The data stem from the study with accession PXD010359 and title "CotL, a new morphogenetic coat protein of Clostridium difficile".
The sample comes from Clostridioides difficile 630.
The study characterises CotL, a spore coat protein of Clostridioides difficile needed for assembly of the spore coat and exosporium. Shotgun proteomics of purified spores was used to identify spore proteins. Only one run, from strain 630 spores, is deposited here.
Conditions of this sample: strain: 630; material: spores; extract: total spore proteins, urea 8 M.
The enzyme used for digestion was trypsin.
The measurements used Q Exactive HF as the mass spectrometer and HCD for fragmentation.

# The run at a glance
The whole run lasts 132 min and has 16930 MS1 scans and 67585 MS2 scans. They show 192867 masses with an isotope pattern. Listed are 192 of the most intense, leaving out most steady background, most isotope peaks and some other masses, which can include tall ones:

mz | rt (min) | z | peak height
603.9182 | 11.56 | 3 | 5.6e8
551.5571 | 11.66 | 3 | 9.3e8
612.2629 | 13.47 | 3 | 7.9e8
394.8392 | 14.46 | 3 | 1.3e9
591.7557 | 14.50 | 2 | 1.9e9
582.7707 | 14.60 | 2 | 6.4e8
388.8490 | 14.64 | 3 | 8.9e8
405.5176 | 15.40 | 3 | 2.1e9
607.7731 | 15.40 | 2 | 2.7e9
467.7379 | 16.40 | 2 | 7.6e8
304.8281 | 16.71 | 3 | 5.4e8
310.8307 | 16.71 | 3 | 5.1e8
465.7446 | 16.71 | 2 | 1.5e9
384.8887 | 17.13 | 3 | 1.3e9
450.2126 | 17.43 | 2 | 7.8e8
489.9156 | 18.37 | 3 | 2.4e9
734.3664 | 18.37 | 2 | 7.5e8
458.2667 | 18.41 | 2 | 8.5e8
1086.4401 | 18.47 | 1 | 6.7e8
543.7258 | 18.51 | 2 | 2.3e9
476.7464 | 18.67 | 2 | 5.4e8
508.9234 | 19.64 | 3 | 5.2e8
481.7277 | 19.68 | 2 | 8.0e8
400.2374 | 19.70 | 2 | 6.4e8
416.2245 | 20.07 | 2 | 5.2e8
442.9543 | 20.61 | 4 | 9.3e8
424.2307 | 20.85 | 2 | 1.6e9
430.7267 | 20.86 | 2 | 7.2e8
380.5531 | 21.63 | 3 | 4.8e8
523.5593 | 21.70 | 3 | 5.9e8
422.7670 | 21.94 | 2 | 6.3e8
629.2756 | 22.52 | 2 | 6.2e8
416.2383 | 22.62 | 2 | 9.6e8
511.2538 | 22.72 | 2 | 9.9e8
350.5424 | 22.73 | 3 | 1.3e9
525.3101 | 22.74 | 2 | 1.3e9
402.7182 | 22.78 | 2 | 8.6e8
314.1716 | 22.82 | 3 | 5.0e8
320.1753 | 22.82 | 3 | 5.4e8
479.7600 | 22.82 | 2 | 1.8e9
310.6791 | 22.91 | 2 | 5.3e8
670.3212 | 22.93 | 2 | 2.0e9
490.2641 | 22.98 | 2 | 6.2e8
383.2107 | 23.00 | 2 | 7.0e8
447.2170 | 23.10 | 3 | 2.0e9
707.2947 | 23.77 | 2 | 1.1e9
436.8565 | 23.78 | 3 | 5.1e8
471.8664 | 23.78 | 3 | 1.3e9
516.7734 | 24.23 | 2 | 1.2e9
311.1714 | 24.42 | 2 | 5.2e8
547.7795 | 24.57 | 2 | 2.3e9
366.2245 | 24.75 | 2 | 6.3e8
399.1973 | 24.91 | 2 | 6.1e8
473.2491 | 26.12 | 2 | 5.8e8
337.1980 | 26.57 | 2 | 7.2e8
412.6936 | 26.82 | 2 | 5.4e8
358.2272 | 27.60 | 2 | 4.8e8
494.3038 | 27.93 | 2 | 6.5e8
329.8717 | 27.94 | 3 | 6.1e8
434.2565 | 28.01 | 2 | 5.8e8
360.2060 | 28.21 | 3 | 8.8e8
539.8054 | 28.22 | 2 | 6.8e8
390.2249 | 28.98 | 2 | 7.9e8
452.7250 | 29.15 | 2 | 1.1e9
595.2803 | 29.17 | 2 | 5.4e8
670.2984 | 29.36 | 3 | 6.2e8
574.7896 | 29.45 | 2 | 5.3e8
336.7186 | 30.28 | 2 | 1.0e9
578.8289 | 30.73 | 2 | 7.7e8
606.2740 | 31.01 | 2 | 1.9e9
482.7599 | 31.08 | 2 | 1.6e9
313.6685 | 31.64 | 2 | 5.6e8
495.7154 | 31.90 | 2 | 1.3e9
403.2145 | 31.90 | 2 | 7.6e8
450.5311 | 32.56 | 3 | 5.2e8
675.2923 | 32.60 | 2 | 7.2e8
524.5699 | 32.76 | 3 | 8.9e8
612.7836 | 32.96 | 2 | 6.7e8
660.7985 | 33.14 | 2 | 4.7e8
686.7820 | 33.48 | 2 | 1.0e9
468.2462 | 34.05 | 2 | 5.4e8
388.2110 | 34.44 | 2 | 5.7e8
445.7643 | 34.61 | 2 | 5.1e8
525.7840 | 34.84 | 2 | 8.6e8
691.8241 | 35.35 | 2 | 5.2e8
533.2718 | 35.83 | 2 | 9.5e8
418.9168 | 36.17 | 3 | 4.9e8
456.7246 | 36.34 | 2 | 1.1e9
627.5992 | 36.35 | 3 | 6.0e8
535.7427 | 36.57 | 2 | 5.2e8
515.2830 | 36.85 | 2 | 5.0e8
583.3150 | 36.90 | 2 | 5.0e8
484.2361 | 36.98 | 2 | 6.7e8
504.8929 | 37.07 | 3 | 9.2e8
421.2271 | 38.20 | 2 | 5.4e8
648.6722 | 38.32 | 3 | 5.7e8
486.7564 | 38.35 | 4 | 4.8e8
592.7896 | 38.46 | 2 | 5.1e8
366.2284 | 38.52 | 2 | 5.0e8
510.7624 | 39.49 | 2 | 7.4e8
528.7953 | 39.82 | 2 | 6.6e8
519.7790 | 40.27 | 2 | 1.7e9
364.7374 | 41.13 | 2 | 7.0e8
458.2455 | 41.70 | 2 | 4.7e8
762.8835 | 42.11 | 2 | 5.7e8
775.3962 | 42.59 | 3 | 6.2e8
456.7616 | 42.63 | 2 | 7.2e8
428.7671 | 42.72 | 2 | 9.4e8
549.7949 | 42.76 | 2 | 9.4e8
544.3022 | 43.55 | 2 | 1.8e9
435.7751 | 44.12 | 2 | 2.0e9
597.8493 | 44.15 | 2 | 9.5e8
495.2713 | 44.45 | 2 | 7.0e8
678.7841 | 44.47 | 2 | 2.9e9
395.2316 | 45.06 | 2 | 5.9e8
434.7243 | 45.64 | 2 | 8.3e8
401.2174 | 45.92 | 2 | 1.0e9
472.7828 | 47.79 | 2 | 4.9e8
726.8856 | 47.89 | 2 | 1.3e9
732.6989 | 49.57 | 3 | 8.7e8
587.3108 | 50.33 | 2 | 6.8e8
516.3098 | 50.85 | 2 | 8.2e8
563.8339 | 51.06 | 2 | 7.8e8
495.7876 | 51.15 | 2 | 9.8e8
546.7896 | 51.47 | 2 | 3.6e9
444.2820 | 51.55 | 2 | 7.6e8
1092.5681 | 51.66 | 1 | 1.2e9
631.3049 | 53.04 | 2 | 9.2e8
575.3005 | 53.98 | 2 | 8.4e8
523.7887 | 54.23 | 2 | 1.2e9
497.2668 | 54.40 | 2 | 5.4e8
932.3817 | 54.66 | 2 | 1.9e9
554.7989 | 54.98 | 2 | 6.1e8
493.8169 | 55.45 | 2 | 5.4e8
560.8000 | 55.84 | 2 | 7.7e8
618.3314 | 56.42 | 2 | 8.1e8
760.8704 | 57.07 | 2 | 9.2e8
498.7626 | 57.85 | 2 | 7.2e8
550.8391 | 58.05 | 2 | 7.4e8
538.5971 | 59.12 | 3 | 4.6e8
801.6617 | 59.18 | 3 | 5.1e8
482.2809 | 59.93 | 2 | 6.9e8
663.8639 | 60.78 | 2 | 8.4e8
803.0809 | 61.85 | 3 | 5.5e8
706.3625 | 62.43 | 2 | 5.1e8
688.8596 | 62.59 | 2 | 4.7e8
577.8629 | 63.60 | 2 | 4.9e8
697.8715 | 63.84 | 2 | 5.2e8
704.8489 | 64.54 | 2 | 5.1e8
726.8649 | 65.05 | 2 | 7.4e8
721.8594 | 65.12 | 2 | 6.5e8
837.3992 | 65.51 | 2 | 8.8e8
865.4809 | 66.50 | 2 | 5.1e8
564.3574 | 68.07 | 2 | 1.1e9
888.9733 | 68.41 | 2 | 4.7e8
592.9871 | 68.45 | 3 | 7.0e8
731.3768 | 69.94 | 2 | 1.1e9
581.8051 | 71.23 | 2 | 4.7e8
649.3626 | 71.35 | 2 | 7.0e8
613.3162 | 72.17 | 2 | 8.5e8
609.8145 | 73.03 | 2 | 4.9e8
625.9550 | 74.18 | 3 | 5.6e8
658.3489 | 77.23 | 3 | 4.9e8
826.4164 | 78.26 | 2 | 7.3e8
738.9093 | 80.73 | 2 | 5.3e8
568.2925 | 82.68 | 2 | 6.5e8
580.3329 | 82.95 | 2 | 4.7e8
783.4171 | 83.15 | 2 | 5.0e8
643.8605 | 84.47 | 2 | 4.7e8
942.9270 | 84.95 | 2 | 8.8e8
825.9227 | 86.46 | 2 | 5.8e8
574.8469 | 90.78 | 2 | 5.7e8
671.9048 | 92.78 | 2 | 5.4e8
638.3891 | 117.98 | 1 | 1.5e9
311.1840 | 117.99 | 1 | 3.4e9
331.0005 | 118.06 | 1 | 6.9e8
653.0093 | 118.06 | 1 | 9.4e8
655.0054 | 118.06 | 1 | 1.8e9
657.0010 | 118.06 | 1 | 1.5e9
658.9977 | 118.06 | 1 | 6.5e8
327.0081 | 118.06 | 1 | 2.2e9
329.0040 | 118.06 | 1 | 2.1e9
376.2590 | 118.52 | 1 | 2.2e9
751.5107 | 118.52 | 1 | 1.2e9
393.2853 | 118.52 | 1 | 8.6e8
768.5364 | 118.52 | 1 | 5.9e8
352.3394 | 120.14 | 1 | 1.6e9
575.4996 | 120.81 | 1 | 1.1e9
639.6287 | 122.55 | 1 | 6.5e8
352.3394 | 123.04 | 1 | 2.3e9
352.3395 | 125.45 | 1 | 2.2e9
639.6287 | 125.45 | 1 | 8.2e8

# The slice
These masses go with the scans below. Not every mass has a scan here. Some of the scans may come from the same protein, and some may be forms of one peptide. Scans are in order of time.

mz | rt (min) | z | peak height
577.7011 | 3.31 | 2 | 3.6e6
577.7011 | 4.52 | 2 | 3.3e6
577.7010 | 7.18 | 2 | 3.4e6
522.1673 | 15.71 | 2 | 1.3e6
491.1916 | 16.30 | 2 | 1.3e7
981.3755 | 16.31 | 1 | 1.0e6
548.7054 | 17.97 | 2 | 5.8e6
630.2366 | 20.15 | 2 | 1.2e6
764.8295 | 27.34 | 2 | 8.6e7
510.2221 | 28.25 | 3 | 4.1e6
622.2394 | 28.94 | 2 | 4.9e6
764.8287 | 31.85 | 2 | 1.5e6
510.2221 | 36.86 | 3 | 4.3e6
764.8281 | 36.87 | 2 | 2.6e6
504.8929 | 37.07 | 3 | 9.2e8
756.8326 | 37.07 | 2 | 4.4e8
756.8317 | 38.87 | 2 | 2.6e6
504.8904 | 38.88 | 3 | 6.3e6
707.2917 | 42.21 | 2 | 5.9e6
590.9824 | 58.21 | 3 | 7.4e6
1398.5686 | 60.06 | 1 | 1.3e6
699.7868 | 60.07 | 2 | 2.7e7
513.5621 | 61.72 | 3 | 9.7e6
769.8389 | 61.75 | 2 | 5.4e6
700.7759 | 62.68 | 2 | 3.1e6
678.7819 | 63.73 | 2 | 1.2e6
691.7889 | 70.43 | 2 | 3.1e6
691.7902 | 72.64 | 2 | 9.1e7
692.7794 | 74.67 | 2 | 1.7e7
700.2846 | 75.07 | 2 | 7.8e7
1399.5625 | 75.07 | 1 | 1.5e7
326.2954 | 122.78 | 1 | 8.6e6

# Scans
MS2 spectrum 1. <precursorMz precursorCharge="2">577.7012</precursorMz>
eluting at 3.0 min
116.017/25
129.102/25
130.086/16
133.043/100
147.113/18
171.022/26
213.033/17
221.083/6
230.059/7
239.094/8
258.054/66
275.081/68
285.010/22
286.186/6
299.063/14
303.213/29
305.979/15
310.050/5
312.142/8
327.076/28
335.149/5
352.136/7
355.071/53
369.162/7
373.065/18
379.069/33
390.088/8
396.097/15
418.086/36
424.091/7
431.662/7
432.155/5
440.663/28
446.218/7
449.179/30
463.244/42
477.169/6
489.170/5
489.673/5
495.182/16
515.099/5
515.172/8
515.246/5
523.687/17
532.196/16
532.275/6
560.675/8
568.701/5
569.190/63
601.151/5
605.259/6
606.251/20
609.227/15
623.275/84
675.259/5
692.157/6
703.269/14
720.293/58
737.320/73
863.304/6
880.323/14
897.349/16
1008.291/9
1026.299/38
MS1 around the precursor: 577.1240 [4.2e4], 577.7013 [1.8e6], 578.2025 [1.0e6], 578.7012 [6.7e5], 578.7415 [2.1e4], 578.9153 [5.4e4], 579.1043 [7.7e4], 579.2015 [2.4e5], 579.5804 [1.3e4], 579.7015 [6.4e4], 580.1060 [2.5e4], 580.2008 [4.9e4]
Ions assigned:
133.043  a1
623.275  y4
737.320  y5
275.081  int. C[+57.0215]N
258.054  b2
569.190  parent-NH3(2+)
720.293  y5-NH3
463.244  y3
418.086  b3
449.179  y6(2+)
303.213  y2
440.663  y6-NH3(2+)
129.102  y1-H2O
606.251  y4-NH3
147.113  y1
897.349  y6
130.086  y1-NH3
880.323  y6-NH3
1008.291  b7
390.088  a3
312.142  y4(2+)
230.059  a2
369.162  y5(2+)
446.218  y3-NH3
692.157  b5
477.169  int. C[+57.0215]C[+57.0215]R
286.186  y2-NH3
489.673  y7-NH3(2+) 13C
489.170  y7-NH3(2+)
568.701  parent-H2O(2+)
515.099  b4-NH3
Potential peptides: {"C[+57.0215]N[-17.0265]C[+57.0215]NC[+57.0215]C[+57.0215]RK": "about even", "C[+57.0215]NC[+57.0215]N[-17.0265]C[+57.0215]C[+57.0215]RK": "less likely"}

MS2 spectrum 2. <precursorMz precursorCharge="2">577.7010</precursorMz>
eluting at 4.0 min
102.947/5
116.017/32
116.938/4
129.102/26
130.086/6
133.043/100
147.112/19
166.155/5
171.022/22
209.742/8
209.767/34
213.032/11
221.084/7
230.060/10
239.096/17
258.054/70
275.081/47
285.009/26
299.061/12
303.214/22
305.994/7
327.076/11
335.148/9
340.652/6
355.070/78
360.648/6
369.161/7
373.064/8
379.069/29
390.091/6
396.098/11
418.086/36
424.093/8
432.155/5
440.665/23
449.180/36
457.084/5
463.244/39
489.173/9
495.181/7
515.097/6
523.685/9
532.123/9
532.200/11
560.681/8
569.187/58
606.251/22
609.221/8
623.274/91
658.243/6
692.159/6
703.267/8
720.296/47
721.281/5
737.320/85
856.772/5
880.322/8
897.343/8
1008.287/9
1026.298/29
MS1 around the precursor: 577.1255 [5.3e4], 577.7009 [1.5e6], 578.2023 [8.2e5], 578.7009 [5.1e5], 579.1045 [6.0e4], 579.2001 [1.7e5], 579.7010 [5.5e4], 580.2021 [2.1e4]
Ions assigned:
133.043  a1
623.274  y4
258.054  b2-NH3
569.187  parent-NH3(2+)
720.296  y5
275.081  b2
463.244  y3
418.086  b3-NH3
129.102  y1-H2O
440.665  y6(2+)
606.251  y4-NH3
303.214  y2
147.112  y1
489.173  y7-NH3(2+)
532.123  b4
1008.287  b7
703.267  y5-NH3
880.322  y6
360.648  y5(2+)
692.159  b5
130.086  y1-NH3
515.097  b4-NH3
432.155  y6-NH3(2+)
Potential peptides: {"C[+57.0215]NC[+57.0215]N[-17.0265]C[+57.0215]C[+57.0215]RK": "about even", "C[+57.0215]N[-17.0265]C[+57.0215]NC[+57.0215]C[+57.0215]RK": "less likely"}

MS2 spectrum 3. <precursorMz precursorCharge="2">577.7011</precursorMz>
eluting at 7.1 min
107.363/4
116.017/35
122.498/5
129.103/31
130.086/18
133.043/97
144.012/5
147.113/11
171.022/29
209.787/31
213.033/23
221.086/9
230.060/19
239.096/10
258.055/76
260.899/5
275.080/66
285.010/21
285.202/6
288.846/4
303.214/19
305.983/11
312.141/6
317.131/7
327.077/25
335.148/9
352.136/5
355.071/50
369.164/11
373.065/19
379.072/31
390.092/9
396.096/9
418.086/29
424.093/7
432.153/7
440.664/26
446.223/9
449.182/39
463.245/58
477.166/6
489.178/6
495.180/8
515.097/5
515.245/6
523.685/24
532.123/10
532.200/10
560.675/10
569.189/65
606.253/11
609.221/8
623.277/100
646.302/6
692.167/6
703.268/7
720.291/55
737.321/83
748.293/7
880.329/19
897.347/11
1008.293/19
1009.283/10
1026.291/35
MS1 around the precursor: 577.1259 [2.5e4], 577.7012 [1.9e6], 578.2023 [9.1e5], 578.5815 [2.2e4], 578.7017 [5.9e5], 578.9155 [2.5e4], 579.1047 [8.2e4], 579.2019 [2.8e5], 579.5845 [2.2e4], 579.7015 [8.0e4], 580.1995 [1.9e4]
Ions assigned:
623.277  y4
133.043  imm C(cam)
737.321  y5
258.055  b2
275.080  int. NC[+57.0215]
569.189  parent-NH3(2+)
463.245  y3
720.291  y5-NH3
449.182  y6(2+)
116.017  a1
129.103  y1-H2O
418.086  b3
440.664  y6-NH3(2+)
230.060  a2
303.214  y2
1008.293  b7
880.329  y6-NH3
130.086  y1-NH3
606.253  y4-NH3
897.347  y6
147.113  y1
369.164  y5(2+)
390.092  a3
446.223  y3-NH3
312.141  y4(2+)
285.202  y2-H2O
515.097  b4-NH3
Potential peptides: {"C[+39.9949]NC[+57.0215]NC[+57.0215]C[+57.0215]RK": "more likely than not"}

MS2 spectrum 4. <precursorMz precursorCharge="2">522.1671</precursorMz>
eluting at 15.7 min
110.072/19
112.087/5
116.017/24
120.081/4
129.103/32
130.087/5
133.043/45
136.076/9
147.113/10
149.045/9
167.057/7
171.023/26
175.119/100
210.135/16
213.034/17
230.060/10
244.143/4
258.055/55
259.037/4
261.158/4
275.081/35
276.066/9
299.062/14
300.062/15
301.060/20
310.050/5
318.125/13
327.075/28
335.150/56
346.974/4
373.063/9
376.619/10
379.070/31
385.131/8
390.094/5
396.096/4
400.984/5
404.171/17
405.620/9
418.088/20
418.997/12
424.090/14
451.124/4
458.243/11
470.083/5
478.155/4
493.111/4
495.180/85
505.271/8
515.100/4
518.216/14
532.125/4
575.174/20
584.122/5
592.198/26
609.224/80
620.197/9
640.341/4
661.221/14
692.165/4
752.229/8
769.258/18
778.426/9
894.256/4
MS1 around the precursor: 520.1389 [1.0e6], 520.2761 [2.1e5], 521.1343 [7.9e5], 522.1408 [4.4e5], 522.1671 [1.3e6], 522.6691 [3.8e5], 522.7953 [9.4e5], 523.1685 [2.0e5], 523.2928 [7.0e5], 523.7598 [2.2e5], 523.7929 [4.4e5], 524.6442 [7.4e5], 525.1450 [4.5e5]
Ions assigned:
175.119  y1
495.180  y3
609.224  y4
335.150  y2
258.055  b2-NH3
133.043  a1
275.081  b2
592.198  y4-NH3
418.088  b3-NH3
769.258  y5
318.125  y2-NH3
376.619  y5-NH3(2+)
752.229  y5-NH3
385.131  y5(2+)
112.087  imm R-NH3
478.155  y3-NH3
692.165  b5-NH3
532.125  b4-NH3
Potential peptides: {"C[+57.0215]NC[+57.0215]NC[+57.0215]C[+57.0215]R": "highly likely"}

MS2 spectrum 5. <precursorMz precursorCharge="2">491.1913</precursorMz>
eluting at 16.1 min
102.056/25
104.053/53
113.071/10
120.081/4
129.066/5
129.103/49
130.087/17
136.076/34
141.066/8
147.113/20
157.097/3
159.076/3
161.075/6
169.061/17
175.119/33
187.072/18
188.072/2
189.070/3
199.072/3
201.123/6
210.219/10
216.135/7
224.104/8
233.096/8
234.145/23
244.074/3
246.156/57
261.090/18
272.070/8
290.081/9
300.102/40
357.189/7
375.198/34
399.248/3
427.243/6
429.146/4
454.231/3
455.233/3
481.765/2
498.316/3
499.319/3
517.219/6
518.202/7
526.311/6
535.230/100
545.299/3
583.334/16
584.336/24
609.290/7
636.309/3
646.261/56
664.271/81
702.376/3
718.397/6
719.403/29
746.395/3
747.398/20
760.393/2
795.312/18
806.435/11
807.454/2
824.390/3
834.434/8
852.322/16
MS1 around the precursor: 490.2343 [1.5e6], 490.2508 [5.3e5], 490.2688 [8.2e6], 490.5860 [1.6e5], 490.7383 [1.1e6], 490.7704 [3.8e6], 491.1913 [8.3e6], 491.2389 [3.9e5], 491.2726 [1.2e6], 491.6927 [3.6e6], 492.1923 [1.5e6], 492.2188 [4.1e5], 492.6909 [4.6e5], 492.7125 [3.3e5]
Ions assigned:
535.230  y4
664.271  y5
246.156  y2
646.261  y5-H2O
104.053  imm M
300.102  b3-H2O
375.198  y3
175.119  y1
102.056  a1
261.090  int. ME
187.072  b2
795.312  y6
169.061  b2-H2O
290.081  int. EC[+57.0215]
272.070  int. EC[+57.0215]-H2O
233.096  int. ME-CO
518.202  y4-NH3
357.189  y3-H2O
161.075  int. GM-CO
517.219  y4-H2O
429.146  b4-H2O
159.076  a2
189.070  int. GM
Potential peptides: {"EGMEC[+57.0215]EAR": "almost certain"}

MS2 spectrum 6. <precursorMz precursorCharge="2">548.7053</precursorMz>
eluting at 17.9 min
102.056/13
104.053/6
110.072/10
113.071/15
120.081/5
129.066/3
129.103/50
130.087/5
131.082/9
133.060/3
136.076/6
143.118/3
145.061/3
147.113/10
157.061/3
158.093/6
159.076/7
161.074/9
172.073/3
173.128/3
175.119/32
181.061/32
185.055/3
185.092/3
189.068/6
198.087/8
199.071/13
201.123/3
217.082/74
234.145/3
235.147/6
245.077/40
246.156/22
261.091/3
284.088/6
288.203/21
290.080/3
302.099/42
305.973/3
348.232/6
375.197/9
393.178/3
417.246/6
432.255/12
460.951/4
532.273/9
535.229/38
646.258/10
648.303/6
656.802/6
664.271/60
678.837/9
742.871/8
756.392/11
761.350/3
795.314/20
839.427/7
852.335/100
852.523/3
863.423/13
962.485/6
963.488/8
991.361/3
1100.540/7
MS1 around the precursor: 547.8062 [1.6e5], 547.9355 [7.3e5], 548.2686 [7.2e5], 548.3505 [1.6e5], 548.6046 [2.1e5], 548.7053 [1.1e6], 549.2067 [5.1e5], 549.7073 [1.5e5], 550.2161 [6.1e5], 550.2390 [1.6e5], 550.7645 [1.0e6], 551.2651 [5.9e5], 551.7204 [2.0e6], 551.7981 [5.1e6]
Against scan 5, this peptide measures about 115.03 Da heavier. Recurring here: scan 5's y1, y2, y3, y4, y5 and y6. Shifted by that mass: that scan's b2 to 302.099 (b3 here).
Ions assigned:
852.335  y7
217.082  a2
664.271  y5
302.099  b3
245.077  b2
535.229  y4
175.119  y1
246.156  y2
795.314  y6
102.056  imm E
646.258  y5-H2O
161.074  int. GM-CO
375.197  y3
158.093  y1-NH3
284.088  b3-H2O
189.068  int. GM
104.053  imm M
261.091  int. ME
290.080  int. EC[+57.0215]
Potential peptides: {"DEGMEC[+57.0215]EAR": "almost certain"}

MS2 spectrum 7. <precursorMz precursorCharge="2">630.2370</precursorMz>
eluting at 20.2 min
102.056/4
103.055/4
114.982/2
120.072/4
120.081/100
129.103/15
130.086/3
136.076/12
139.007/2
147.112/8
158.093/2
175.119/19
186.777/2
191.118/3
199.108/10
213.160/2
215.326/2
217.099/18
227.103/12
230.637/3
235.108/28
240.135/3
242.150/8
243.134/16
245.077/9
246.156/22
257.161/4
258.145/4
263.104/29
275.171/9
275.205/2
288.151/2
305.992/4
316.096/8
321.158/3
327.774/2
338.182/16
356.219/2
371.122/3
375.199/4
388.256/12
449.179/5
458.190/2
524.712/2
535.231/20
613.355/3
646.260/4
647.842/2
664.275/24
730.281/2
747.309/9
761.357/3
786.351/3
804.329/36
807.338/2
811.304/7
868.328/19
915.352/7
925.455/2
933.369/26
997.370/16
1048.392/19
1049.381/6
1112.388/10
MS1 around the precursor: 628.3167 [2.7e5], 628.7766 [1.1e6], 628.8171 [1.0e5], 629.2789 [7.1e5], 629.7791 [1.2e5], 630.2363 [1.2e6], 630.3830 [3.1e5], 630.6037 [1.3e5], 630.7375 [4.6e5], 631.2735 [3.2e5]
Against scan 6, the neutral mass is about 163.06 Da heavier. Shared peaks include scan 6's y1, y2, y3, y4 and y5.
Ions assigned:
120.081  imm F
804.329  y7-CH4SO
263.104  b2
235.108  a2
933.369  y8-CH4SO
664.275  y5
246.156  y2
535.231  y4
175.119  y1
868.328  y7
997.370  y8
1112.388  y9
245.077  int. DE
747.309  y6-CH4SO
811.304  y6
375.199  y3
646.260  y5-H2O
102.056  imm E
158.093  y1-NH3
Potential peptides: {"FDEGM[+15.9949]EC[+57.0215]EAR": "almost certain"}

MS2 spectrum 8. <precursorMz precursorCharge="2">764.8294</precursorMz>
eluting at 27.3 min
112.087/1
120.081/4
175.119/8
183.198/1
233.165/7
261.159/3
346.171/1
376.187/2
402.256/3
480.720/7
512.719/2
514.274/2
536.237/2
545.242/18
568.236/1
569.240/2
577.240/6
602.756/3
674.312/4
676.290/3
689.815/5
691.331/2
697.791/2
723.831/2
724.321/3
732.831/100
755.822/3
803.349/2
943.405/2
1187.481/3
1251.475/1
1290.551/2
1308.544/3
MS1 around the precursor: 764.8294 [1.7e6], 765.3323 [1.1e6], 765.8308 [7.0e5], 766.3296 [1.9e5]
Ions assigned:
732.831  parent-CH4SO(2+)
545.242  y9-CH4SO(2+)
175.119  y1
480.720  y8-CH4SO(2+)
233.165  a2
577.240  y9(2+)
120.081  imm F
755.822  parent-H2O(2+)
261.159  b2
402.256  y3
512.719  y8(2+)
803.349  y6-NH3
1290.551  b11-CH4SO
376.187  b3
691.331  y5
514.274  y4-NH3
568.236  y9-H2O(2+)
112.087  imm R-NH3
1251.475  y10-NH3
Potential peptides: {"LFDEGM[+15.9949]EC[+57.0215]EARR": "almost certain"}

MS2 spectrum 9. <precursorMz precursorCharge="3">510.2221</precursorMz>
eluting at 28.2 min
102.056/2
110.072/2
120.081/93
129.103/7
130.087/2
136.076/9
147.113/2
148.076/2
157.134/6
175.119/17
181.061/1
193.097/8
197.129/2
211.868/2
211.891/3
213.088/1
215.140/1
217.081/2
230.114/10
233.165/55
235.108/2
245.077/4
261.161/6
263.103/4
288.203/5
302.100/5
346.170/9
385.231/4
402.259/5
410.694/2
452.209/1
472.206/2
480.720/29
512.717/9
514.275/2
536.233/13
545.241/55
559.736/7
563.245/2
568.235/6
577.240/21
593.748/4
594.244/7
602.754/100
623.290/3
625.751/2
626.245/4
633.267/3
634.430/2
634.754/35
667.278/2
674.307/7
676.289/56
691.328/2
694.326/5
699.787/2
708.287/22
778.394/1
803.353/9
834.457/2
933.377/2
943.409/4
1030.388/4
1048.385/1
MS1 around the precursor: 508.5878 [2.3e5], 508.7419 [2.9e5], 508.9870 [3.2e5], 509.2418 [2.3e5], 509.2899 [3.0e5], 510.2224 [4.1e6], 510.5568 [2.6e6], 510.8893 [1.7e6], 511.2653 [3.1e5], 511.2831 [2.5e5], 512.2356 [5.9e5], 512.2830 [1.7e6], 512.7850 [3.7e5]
Same neutral mass as scan 8, in a different charge state. Shared peaks include that scan's b2, y1, y3, y5, y8(2+) and y9(2+).
Ions assigned:
602.754  y10-CH4SO(2+)
120.081  imm F
676.289  y11-CH4SO(2+)
545.241  y9-CH4SO(2+)
233.165  a2
634.754  y10(2+)
480.720  y8-CH4SO(2+)
708.287  y11(2+)
577.240  y9(2+)
175.119  y1
346.170  y5(2+)
512.717  y8(2+)
803.353  y6-NH3
674.307  y5-NH3
261.161  b2
568.235  y9-H2O(2+)
402.259  y3
302.100  int. DEG
263.103  int. FD
626.245  y10-NH3(2+)
245.077  int. DE
385.231  y3-NH3
217.081  int. DE-CO
235.108  int. FD-CO
102.056  imm E
625.751  y10-H2O(2+)
514.275  y4-NH3
410.694  y6(2+)
691.328  y5
Potential peptides: {"LFDEGM[+15.9949]EC[+57.0215]EARR": "almost certain"}

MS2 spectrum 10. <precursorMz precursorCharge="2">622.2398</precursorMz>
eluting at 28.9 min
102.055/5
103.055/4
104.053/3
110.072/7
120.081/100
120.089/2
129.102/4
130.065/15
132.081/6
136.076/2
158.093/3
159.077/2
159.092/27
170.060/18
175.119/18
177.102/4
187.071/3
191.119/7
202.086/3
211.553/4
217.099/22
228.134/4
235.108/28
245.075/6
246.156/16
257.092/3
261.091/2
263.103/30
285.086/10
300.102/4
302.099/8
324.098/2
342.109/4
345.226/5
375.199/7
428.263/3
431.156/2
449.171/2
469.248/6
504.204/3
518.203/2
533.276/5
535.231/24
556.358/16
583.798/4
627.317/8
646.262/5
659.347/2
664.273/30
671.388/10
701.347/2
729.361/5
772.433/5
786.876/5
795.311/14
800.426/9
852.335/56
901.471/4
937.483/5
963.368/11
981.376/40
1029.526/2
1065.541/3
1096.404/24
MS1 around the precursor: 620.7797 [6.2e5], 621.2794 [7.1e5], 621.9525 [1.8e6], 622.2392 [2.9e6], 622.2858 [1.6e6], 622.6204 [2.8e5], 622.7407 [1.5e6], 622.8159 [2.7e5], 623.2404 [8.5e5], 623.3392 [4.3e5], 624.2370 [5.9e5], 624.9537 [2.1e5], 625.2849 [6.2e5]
Relative to scan 7, the neutral mass is about 15.99 Da lighter. Recurring here: scan 7's b2, y1, y2, y3, y4 and y5. Moved by the same mass: scan 7's y6 to 795.311, y7 to 852.335, y8 to 981.376, y9 to 1096.404.
Ions assigned:
120.081  imm F
852.335  y7
981.376  y8
664.273  y5
263.103  b2
235.108  a2
1096.404  y9
535.231  y4
175.119  y1
246.156  y2
795.311  y6
963.368  y8-H2O
302.099  int. DEG
375.199  y3
245.075  int. DE
646.262  y5-H2O
102.055  imm E
104.053  imm M
158.093  y1-NH3
187.071  int. EG
431.156  b4-H2O
261.091  int. ME
518.203  y4-NH3
159.077  int. EG-CO
449.171  b4
Potential peptides: {"FDEGMEC[+57.0215]EAR": "almost certain"}

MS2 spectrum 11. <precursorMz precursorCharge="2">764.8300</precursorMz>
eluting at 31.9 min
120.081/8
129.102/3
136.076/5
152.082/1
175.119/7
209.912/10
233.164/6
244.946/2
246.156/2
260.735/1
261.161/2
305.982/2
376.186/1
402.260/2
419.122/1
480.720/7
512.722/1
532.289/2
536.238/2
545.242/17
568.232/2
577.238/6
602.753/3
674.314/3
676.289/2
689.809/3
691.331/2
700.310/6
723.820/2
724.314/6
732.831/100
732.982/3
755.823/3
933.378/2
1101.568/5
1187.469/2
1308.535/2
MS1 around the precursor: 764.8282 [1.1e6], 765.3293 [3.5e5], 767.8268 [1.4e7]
The same neutral mass as scan 9, in a different charge state, but 4 min later. The peaks in common include that scan's b2, y1, y3, y5, y8(2+) and y9(2+).
Ions assigned:
732.831  parent-CH4SO(2+)
545.242  y9-CH4SO(2+)
120.081  imm F
480.720  y8-CH4SO(2+)
175.119  y1
233.164  a2
577.238  y9(2+)
755.823  parent-H2O(2+)
674.314  y5-NH3
568.232  y9-H2O(2+)
691.331  y5
261.161  b2
402.260  y3
376.186  b3
512.722  y8(2+)
Potential peptides: {"LFDEGM[+15.9949]EC[+57.0215]EARR": "almost certain"}

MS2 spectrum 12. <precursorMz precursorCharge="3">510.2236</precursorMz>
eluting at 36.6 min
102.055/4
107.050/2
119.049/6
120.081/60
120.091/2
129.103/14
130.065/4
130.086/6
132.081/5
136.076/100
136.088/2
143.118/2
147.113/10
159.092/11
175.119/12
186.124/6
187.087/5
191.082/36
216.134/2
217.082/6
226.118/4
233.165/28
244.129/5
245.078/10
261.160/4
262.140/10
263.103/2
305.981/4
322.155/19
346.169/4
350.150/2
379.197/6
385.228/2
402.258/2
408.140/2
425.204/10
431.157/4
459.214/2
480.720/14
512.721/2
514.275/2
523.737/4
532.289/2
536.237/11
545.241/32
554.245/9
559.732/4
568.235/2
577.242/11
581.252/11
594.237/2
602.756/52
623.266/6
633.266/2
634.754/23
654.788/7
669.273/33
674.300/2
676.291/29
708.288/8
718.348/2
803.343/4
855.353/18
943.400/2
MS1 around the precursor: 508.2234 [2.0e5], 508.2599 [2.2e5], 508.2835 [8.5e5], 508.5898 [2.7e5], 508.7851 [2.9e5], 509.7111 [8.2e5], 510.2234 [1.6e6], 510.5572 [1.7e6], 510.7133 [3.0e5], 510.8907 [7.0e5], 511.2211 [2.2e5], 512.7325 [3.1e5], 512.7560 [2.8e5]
The same neutral mass as scan 11, at another charge, but 5 min later. Recurring here: scan 11's b2, y1, y3, y8(2+) and y9(2+).
Ions assigned:
120.081  imm F
602.756  y10-CH4SO(2+)
545.241  y9-CH4SO(2+)
676.291  y11-CH4SO(2+)
233.165  a2
634.754  y10(2+)
480.720  y8-CH4SO(2+)
175.119  y1
577.242  y9(2+)
708.288  y11(2+)
803.343  y6-NH3
346.169  y5(2+)
261.160  b2
102.055  imm E
512.721  y8(2+)
674.300  y5-NH3
514.275  y4-NH3
402.258  y3
385.228  y3-NH3
568.235  y9-H2O(2+)
Potential peptides: {"LFDEGM[+15.9949]EC[+57.0215]EARR": "almost certain"}

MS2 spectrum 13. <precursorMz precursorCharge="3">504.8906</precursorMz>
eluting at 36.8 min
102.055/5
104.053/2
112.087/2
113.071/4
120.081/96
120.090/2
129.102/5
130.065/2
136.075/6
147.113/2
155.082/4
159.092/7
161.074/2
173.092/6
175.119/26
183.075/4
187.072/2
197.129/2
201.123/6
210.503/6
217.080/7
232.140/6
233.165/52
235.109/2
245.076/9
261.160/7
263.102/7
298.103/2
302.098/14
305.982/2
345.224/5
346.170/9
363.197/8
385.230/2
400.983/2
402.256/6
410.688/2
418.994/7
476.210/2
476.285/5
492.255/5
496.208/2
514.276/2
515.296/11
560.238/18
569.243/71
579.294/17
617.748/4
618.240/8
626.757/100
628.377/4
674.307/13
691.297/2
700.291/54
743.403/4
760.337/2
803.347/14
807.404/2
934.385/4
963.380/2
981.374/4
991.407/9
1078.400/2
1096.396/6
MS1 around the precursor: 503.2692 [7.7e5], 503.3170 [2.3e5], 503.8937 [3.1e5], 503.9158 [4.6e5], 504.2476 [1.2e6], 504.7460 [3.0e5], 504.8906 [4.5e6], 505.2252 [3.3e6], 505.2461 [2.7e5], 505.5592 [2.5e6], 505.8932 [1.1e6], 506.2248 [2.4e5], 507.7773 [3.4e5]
Compared with scan 8, this peptide measures about 15.99 Da lighter. The peaks in common include scan 8's b2, y1 and y3. Shifted by that mass, divided by the ion's charge: that scan's y9(2+) to 569.243.
Ions assigned:
626.757  y10(2+)
120.081  imm F
569.243  y9(2+)
700.291  y11(2+)
233.165  a2
175.119  y1
560.238  y9-H2O(2+)
302.098  int. DEG
803.347  y6-NH3
674.307  y5-NH3
991.407  y8-NH3
245.076  int. DE
346.170  y5(2+)
618.240  y10-NH3(2+)
263.102  int. FD
261.160  b2
217.080  int. DE-CO
402.256  y3
102.055  imm E
617.748  y10-H2O(2+)
934.385  y7-NH3
514.276  y4-NH3
235.109  int. FD-CO
385.230  y3-NH3
112.087  imm R-NH3
104.053  imm M
410.688  y6(2+)
476.210  y7(2+)
187.072  int. EG
496.208  y8-NH3(2+)
Potential peptides: {"LFDEGMEC[+57.0215]EARR": "almost certain"}

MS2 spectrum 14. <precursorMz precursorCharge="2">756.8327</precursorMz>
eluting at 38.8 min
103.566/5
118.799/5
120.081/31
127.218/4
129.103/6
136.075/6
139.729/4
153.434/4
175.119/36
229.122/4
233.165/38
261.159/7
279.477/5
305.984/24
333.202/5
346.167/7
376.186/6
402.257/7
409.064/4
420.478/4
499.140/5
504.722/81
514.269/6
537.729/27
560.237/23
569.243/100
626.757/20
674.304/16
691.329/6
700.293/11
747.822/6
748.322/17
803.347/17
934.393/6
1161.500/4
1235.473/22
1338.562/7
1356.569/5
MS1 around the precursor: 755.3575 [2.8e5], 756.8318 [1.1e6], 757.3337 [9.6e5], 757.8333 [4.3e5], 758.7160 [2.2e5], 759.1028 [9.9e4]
Same neutral mass as scan 13, in a different charge state, but 2 min later. Recurring here: scan 13's b2, y1, y3, y9(2+), y10(2+) and y11(2+).
Ions assigned:
569.243  y9(2+)
504.722  y8(2+)
233.165  a2
175.119  y1
120.081  imm F
560.237  y9-H2O(2+)
1235.473  y10-NH3
626.757  y10(2+)
748.322  parent-NH3(2+)
803.347  y6-NH3
674.304  y5-NH3
700.293  y11(2+)
402.257  y3
261.159  b2
1338.562  b11
747.822  parent-H2O(2+)
934.393  y7-NH3
376.186  b3
514.269  y4-NH3
691.329  y5
Potential peptides: {"LFDEGMEC[+57.0215]EARR": "almost certain"}

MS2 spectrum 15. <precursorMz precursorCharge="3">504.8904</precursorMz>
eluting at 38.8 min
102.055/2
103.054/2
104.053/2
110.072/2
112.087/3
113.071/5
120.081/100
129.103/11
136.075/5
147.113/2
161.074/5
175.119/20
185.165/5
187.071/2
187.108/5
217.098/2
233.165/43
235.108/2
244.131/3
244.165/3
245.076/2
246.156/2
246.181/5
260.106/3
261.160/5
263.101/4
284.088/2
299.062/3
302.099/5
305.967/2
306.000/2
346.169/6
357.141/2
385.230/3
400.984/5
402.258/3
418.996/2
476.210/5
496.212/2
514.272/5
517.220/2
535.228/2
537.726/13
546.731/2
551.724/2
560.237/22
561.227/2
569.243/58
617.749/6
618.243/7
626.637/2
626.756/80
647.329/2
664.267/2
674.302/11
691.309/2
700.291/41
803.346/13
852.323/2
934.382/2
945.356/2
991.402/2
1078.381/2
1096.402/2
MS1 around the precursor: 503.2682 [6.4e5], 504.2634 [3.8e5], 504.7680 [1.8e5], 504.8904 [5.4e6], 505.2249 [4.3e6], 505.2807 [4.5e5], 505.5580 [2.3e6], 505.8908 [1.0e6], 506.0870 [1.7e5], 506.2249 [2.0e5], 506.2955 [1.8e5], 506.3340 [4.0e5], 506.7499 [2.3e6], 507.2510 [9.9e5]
The same precursor as scan 13, but 2 min later. Shared peaks include scan 13's b2, y1, y3, y5(2+), y7(2+), y9(2+), y10(2+) and y11(2+).
Ions assigned:
120.081  imm F
626.756  y10(2+)
569.243  y9(2+)
233.165  a2
700.291  y11(2+)
560.237  y9-H2O(2+)
175.119  y1
803.346  y6-NH3
674.302  y5-NH3
618.243  y10-NH3(2+)
346.169  y5(2+)
617.749  y10-H2O(2+)
476.210  y7(2+)
514.272  y4-NH3
302.099  int. DEG
261.160  b2
263.101  int. FD
402.258  y3
385.230  y3-NH3
112.087  imm R-NH3
235.108  int. FD-CO
104.053  imm M
496.212  y8-NH3(2+)
187.071  int. EG
245.076  int. DE
991.402  y8-NH3
934.382  y7-NH3
517.220  int. C[+57.0215]EAR
102.055  imm E
284.088  int. DEG-H2O
Potential peptides: {"LFDEGMEC[+57.0215]EARR": "almost certain"}

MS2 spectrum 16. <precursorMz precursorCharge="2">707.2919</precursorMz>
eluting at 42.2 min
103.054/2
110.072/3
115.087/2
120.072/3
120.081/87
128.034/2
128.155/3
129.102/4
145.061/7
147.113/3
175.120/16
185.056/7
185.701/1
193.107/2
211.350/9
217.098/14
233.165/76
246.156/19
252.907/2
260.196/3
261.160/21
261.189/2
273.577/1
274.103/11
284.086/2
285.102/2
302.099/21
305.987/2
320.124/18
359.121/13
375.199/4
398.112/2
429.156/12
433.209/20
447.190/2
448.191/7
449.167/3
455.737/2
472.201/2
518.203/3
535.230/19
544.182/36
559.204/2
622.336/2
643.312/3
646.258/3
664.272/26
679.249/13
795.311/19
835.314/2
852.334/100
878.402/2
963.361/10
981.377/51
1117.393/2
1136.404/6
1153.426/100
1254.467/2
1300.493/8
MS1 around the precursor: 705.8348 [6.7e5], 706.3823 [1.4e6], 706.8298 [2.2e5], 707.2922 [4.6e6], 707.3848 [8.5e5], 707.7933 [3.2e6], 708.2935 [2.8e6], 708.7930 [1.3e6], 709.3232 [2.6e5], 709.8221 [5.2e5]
Compared with scan 10, this peptide measures about 170.10 Da heavier. The peaks in common include scan 10's y1, y2, y3, y4, y5, y6, y7 and y8. Shifted by that mass: that scan's b2 to 433.209 (b3 here).
Ions assigned:
1153.426  y9
852.334  y7
120.081  imm F
233.165  a2
981.377  y8
664.272  y5
261.160  b2
302.099  int. D[+57.0215]E
433.209  b3
795.311  y6
246.156  y2
535.230  y4
320.124  int. FD[+57.0215]
175.120  y1
359.121  int. D[+57.0215]EG
274.103  int. D[+57.0215]E-CO
963.361  y8-H2O
1300.493  y10
1136.404  y9-NH3
375.199  y3
646.258  y5-H2O
518.203  y4-NH3
449.167  int. FD[+57.0215]E
284.086  int. D[+57.0215]E-H2O
835.314  y7-NH3
Potential peptides: {"LFD[+57.0215]EGMEC[+57.0215]EAR": "highly likely"}

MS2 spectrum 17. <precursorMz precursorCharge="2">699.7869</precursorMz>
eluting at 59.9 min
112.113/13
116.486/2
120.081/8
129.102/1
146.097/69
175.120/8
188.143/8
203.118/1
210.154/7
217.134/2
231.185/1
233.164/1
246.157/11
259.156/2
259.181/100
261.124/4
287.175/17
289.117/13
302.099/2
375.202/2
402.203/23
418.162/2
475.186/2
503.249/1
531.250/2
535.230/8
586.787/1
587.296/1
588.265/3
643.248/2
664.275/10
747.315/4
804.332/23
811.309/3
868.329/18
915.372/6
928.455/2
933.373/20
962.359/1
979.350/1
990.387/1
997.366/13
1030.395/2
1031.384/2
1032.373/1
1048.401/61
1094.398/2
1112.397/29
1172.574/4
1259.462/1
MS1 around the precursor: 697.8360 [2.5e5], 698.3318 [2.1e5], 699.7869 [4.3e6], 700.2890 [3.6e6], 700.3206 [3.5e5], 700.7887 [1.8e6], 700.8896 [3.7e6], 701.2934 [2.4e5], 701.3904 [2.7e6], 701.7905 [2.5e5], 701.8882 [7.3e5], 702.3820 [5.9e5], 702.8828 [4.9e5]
Relative to scan 16, the neutral mass is about 15.01 Da lighter. Shared peaks include that scan's y1, y2, y3, y4 and y5.
Ions assigned:
259.181  a2
1048.401  y9-CH4SO
1112.397  y9
804.332  y7-CH4SO
402.203  b3
933.373  y8-CH4SO
868.329  y7
287.175  b2
997.366  y8
112.113  a1
246.157  y2
664.275  y5
175.120  y1
535.230  y4
120.081  imm F
747.315  y6-CH4SO
588.265  b5
811.309  y6
302.099  int. DEG
375.202  y3
531.250  b4
1094.398  y9-H2O
979.350  y8-H2O
1259.462  y10
503.249  a4
Potential peptides: {"[+26.0157]-LFDEGM[+15.9949]EC[+57.0215]EAR": "highly likely"}

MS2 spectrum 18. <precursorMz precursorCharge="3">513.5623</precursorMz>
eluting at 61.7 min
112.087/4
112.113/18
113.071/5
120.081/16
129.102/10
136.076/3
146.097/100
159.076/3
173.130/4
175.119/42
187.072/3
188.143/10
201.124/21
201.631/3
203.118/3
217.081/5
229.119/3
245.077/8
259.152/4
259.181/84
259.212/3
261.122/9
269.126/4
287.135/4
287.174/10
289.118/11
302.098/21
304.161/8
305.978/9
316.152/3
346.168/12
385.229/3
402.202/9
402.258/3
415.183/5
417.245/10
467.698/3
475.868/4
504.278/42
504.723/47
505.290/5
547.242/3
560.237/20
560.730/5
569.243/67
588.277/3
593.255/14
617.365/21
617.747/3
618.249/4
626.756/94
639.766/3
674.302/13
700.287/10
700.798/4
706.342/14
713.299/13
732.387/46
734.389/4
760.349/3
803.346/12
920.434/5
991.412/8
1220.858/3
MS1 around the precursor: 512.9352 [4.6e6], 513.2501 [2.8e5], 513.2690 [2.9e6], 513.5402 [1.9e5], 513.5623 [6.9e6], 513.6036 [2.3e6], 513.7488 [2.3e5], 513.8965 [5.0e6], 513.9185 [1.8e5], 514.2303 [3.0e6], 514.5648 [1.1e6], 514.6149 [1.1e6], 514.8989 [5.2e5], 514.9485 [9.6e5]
Compared with scan 14, this peptide measures about 26.01 Da heavier. Recurring here: scan 14's y1, y3, y8(2+), y9(2+), y10(2+) and y11(2+). Moved by the same mass: scan 14's b2 to 287.174, b3 to 402.202.
Ions assigned:
626.756  y10(2+)
259.181  a2
569.243  y9(2+)
504.723  y8(2+)
175.119  y1
302.098  int. DEG
560.237  y9-H2O(2+)
112.113  a1
120.081  imm F
674.302  y5-NH3
803.346  y6-NH3
346.168  y5(2+)
287.174  b2
700.287  y11(2+)
402.202  b3
245.077  int. DE
991.412  y8-NH3
217.081  int. DE-CO
560.730  y9-NH3(2+)
618.249  y10-NH3(2+)
112.087  imm R-NH3
187.072  int. EG
402.258  y3
385.229  y3-NH3
159.076  int. EG-CO
467.698  y7-NH3(2+)
201.631  y3(2+)
617.747  y10-H2O(2+)
Potential peptides: {"[+26.0157]-LFDEGMEC[+57.0215]EARR": "highly likely"}

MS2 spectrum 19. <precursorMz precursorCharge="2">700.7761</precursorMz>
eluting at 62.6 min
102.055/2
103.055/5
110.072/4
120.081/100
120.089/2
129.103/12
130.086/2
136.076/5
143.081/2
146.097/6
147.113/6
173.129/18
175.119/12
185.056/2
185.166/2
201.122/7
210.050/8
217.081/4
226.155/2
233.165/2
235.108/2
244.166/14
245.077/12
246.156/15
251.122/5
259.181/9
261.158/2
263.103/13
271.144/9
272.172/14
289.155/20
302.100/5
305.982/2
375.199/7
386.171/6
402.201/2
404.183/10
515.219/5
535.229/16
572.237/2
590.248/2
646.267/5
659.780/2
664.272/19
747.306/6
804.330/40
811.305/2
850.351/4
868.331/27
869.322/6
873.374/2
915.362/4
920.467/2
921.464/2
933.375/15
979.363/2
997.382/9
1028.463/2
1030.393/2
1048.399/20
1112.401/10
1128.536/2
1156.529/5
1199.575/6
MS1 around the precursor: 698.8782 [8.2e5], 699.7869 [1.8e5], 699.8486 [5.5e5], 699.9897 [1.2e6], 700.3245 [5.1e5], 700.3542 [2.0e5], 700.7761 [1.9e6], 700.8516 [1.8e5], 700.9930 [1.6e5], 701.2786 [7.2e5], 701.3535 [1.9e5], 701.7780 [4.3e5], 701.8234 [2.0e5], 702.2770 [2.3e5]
Against scan 17, the neutral mass is about 1.98 Da heavier. Shared peaks include that scan's y2, y3, y4, y5, y6, y7, y8 and y9. Shifted by that mass: scan 17's b2 to 289.155, b3 to 404.183, b5 to 590.248.
Ions assigned:
120.081  imm F
804.330  y7-CH4SO
868.331  y7
289.155  b2
1048.399  y9-CH4SO
664.272  y5
535.229  y4
246.156  y2
933.375  y8-CH4SO
263.103  int. FD
175.119  y1
245.077  int. DE
1112.401  y9
404.183  b3
271.144  b2-H2O
997.382  y8
375.199  y3
747.306  y6-CH4SO
386.171  b3-H2O
646.267  y5-H2O
515.219  b4-H2O
302.100  int. DEG
217.081  int. DE-CO
261.158  a2
235.108  int. FD-CO
979.363  y8-H2O
590.248  b5
811.305  y6
102.055  imm E
572.237  b5-H2O
Potential peptides: {"[+27.9949]-LFDEGM[+15.9949]EC[+57.0215]EAR": "more likely than not"}

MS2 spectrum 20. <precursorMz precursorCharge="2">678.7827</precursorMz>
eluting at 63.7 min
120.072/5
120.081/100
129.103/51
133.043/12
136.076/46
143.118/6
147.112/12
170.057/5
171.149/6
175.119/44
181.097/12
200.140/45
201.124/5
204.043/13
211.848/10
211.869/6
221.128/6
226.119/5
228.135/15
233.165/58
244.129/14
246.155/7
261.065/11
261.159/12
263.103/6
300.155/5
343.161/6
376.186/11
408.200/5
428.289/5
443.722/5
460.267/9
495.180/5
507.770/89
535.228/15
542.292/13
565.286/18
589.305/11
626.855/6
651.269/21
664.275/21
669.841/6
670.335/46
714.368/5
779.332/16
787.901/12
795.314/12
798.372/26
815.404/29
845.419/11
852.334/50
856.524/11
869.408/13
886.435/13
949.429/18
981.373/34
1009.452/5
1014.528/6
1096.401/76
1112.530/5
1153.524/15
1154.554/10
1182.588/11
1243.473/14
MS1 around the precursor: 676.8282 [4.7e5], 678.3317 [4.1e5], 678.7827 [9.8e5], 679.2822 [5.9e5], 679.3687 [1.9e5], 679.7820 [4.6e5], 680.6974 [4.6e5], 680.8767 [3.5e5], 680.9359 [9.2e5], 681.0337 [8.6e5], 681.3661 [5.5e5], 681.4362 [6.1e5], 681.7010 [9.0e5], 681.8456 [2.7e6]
Compared with scan 16, this peptide measures about 57.02 Da lighter. Recurring here: that scan's b2, y1, y2, y4, y5, y6, y7 and y8. Moved by the same mass: scan 16's b3 to 376.186, y9 to 1096.401, y10 to 1243.473.
Ions assigned:
120.081  imm F
1096.401  y9
233.165  a2
852.334  y7
175.119  y1
981.373  y8
664.275  y5
535.228  y4
1243.473  y10
261.159  b2
795.314  y6
133.043  imm C(cam)
376.186  b3
246.155  y2
Potential peptides: {"LFDEGMEC[+57.0215]EAR": "almost certain"}

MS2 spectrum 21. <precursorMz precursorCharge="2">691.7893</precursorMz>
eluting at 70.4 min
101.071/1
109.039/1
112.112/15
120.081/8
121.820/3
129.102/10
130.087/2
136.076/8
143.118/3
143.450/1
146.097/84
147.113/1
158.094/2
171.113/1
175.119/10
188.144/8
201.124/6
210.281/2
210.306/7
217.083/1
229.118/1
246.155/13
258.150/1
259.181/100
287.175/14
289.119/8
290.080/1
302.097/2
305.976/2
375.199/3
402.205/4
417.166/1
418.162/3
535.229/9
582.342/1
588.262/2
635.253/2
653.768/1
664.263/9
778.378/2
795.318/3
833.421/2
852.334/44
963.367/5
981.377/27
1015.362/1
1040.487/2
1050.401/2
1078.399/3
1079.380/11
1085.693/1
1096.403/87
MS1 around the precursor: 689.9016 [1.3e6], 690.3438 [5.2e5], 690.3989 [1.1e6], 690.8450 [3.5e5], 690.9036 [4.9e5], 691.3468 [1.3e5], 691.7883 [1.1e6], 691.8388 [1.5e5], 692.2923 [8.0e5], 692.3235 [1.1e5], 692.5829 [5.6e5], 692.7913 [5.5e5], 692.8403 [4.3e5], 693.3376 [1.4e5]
Against scan 17, this peptide measures about 16.00 Da lighter. Shared peaks include that scan's b2, b3, b5, y1, y2, y3 and y4. Moved by the same mass: scan 17's y6 to 795.318, y7 to 852.334, y8 to 981.377, y9 to 1096.403.
Ions assigned:
259.181  a2
1096.403  y9
852.334  y7
981.377  y8
112.112  a1
287.175  b2
246.155  y2
1079.380  y9-NH3
175.119  y1
535.229  y4
120.081  imm F
963.367  y8-H2O
402.205  b3
1078.399  y9-H2O
795.318  y6
418.162  y7-NH3(2+)
375.199  y3
588.262  b5
302.097  int. DEG
158.094  y1-NH3
290.080  int. EC[+57.0215]
Potential peptides: {"[+26.0157]-LFDEGMEC[+57.0215]EAR": "about even"}

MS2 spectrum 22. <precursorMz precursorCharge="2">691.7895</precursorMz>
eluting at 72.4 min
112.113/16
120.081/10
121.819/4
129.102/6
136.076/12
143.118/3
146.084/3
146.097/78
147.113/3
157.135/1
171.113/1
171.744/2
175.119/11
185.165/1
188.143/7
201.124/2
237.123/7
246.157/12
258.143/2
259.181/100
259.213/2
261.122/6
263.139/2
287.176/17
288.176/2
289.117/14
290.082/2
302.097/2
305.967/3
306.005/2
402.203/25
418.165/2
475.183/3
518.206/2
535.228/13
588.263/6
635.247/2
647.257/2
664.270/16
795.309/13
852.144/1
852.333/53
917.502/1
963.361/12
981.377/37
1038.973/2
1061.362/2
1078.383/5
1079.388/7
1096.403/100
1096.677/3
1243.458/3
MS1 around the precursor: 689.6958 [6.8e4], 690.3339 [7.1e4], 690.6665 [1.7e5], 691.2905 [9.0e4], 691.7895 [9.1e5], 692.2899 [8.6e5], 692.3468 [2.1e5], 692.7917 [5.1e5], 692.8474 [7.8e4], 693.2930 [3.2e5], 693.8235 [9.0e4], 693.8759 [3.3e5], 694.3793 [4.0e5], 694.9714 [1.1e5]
Compared with scan 17, the neutral mass is about 15.99 Da lighter. Shared peaks include that scan's b2, b3, b5, y1, y2, y4 and y5. Moved by the same mass: that scan's y6 to 795.309, y7 to 852.333, y8 to 981.377, y9 to 1096.403, y10 to 1243.458.
Ions assigned:
259.181  a2
1096.403  y9
852.333  y7
981.377  y8
402.203  b3
287.176  b2
664.270  y5
112.113  a1
535.228  y4
795.309  y6
963.361  y8-H2O
246.157  y2
175.119  y1
120.081  imm F
1079.388  y9-NH3
588.263  b5
1078.383  y9-H2O
1243.458  y10
302.097  int. DEG
518.206  y4-NH3
290.082  int. EC[+57.0215]
Potential peptides: {"[+26.0157]-LFDEGMEC[+57.0215]EAR": "more likely than not"}

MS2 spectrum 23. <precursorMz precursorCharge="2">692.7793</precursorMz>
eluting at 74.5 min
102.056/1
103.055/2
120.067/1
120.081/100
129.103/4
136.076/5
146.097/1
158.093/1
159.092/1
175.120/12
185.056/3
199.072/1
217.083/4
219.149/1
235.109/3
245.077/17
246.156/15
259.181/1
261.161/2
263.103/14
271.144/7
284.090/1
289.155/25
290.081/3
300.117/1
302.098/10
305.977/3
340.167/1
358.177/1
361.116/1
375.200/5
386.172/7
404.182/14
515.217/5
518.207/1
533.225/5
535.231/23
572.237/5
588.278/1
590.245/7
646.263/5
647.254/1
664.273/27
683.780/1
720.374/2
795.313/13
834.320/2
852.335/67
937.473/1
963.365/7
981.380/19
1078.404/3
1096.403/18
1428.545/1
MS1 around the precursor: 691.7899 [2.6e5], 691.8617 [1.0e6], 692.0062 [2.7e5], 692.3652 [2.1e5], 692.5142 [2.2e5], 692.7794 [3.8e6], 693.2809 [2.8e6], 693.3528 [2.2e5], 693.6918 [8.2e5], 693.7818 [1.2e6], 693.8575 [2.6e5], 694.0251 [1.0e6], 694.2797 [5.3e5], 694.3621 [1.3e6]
Against scan 20, this peptide measures about 27.99 Da heavier. Recurring here: that scan's y1, y2, y4, y5, y6, y7, y8 and y9. Moved by the same mass: that scan's b2 to 289.155, b3 to 404.182.
Ions assigned:
120.081  imm F
852.335  y7
664.273  y5
289.155  b2
535.231  y4
981.380  y8
1096.403  y9
245.077  int. DE
246.156  y2
404.182  b3
263.103  int. FD
795.313  y6
175.120  y1
302.098  int. DEG
590.245  b5
271.144  b2-H2O
963.365  y8-H2O
386.172  b3-H2O
375.200  y3
646.263  y5-H2O
533.225  b4
515.217  b4-H2O
572.237  b5-H2O
217.083  int. DE-CO
1078.404  y9-H2O
290.081  int. EC[+57.0215]
235.109  int. FD-CO
261.161  a2
834.320  y7-H2O
158.093  y1-NH3
518.207  y4-NH3
683.780  parent-H2O(2+)
102.056  imm E
284.090  int. DEG-H2O
358.177  y3-NH3
361.116  int. C[+57.0215]EA
Potential peptides: {"[+27.9949]-LFDEGMEC[+57.0215]EAR": "more likely than not"}

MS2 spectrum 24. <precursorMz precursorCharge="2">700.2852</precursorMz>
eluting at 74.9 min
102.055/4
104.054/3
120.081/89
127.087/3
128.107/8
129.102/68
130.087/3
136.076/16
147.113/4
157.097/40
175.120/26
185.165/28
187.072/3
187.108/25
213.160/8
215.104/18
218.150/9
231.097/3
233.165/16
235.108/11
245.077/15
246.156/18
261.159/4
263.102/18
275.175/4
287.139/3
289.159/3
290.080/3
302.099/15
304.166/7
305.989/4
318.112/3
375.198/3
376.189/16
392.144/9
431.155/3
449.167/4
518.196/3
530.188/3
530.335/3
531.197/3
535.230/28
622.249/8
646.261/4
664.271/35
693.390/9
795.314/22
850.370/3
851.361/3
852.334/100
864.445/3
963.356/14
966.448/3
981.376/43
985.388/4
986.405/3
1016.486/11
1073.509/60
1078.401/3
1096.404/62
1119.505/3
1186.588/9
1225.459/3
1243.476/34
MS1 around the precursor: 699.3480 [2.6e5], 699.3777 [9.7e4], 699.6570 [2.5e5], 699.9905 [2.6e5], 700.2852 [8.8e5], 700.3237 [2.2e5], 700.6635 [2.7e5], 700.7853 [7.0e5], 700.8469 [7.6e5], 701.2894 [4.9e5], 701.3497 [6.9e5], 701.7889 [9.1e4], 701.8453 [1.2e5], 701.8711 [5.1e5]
Relative to scan 16, the neutral mass is about 14.01 Da lighter. Shared peaks include that scan's y1, y2, y3, y4, y5, y6, y7 and y8.
Ions assigned:
852.334  y7
120.081  imm F
129.102  a1
1096.404  y9
981.376  y8
157.097  b1
664.271  y5
1243.476  y10
535.230  y4
175.120  y1
795.314  y6
246.156  y2
263.102  int. FD
245.077  int. DE
302.099  int. DEG
963.356  y8-H2O
235.108  int. FD-CO
392.144  int. FDE
304.166  b2
646.261  y5-H2O
102.055  imm E
449.167  int. FDEG
187.072  int. EG
1078.401  y9-H2O
375.198  y3
104.054  imm M
318.112  int. EGM
290.080  int. EC[+57.0215]
1225.459  b10
Potential peptides: {"[+43.0058]-LFDEGMEC[+57.0215]EAR": "highly likely"}

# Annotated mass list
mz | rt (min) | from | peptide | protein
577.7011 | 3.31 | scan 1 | C[+57.0215]N[-17.0265]C[+57.0215]NC[+57.0215]C[+57.0215]RK (only a guess) | Uncharacterized protein (Q186D6), if the peptide is right
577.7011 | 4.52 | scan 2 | C[+57.0215]NC[+57.0215]N[-17.0265]C[+57.0215]C[+57.0215]RK (uncertain) | Uncharacterized protein (Q186D6), if the peptide is right
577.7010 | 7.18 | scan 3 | C[+39.9949]NC[+57.0215]NC[+57.0215]C[+57.0215]RK (uncertain) | Uncharacterized protein (Q186D6), if the peptide is right
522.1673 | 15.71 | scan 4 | C[+57.0215]NC[+57.0215]NC[+57.0215]C[+57.0215]R | Uncharacterized protein (Q186D6)
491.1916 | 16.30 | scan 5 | EGMEC[+57.0215]EAR | Uncharacterized protein (Q186D6)
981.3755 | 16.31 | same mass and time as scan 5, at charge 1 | EGMEC[+57.0215]EAR | Uncharacterized protein (Q186D6)
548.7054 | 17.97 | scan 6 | DEGMEC[+57.0215]EAR | Uncharacterized protein (Q186D6)
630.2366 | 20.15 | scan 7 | FDEGM[+15.9949]EC[+57.0215]EAR | Uncharacterized protein (Q186D6)
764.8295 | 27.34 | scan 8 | LFDEGM[+15.9949]EC[+57.0215]EARR | Uncharacterized protein (Q186D6)
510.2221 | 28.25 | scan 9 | LFDEGM[+15.9949]EC[+57.0215]EARR | Uncharacterized protein (Q186D6)
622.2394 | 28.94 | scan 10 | FDEGMEC[+57.0215]EAR | Uncharacterized protein (Q186D6)
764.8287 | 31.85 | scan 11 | LFDEGM[+15.9949]EC[+57.0215]EARR | Uncharacterized protein (Q186D6)
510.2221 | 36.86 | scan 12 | LFDEGM[+15.9949]EC[+57.0215]EARR | Uncharacterized protein (Q186D6)
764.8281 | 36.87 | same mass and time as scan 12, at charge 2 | LFDEGM[+15.9949]EC[+57.0215]EARR | Uncharacterized protein (Q186D6)
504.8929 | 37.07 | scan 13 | LFDEGMEC[+57.0215]EARR | Uncharacterized protein (Q186D6)
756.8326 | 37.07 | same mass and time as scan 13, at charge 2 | LFDEGMEC[+57.0215]EARR | Uncharacterized protein (Q186D6)
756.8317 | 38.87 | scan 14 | LFDEGMEC[+57.0215]EARR | Uncharacterized protein (Q186D6)
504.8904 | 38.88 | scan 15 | LFDEGMEC[+57.0215]EARR | Uncharacterized protein (Q186D6)
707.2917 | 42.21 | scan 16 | LFD[+57.0215]EGMEC[+57.0215]EAR | Uncharacterized protein (Q186D6)
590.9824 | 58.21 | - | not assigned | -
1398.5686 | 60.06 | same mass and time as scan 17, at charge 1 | [+26.0157]-LFDEGM[+15.9949]EC[+57.0215]EAR | Uncharacterized protein (Q186D6)
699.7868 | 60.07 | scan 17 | [+26.0157]-LFDEGM[+15.9949]EC[+57.0215]EAR | Uncharacterized protein (Q186D6)
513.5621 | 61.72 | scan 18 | [+26.0157]-LFDEGMEC[+57.0215]EARR | Uncharacterized protein (Q186D6)
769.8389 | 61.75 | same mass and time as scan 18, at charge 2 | [+26.0157]-LFDEGMEC[+57.0215]EARR | Uncharacterized protein (Q186D6)
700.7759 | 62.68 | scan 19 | [+27.9949]-LFDEGM[+15.9949]EC[+57.0215]EAR (uncertain) | Uncharacterized protein (Q186D6), if the peptide is right
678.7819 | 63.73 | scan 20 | LFDEGMEC[+57.0215]EAR | Uncharacterized protein (Q186D6)
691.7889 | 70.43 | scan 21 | [+26.0157]-LFDEGMEC[+57.0215]EAR (uncertain) | Uncharacterized protein (Q186D6), if the peptide is right
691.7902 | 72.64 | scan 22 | [+26.0157]-LFDEGMEC[+57.0215]EAR (uncertain) | Uncharacterized protein (Q186D6), if the peptide is right
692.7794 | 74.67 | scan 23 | [+27.9949]-LFDEGMEC[+57.0215]EAR (uncertain) | Uncharacterized protein (Q186D6), if the peptide is right
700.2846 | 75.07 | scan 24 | [+43.0058]-LFDEGMEC[+57.0215]EAR | Uncharacterized protein (Q186D6)
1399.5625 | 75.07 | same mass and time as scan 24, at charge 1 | [+43.0058]-LFDEGMEC[+57.0215]EAR | Uncharacterized protein (Q186D6)
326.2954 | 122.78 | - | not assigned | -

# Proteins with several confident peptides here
- Scans 4, 5, 6, 7, 8, 9, 10, 11, 12, 13, 14, 15, 16, 17, 18, 20 and 24: 6 peptides of Uncharacterized protein (CD630_15810, Q186D6). These scans cover residues 124-135 and 153-159 of its 160 residues. Scans 1, 2, 3, 19, 21, 22 and 23 may belong here too.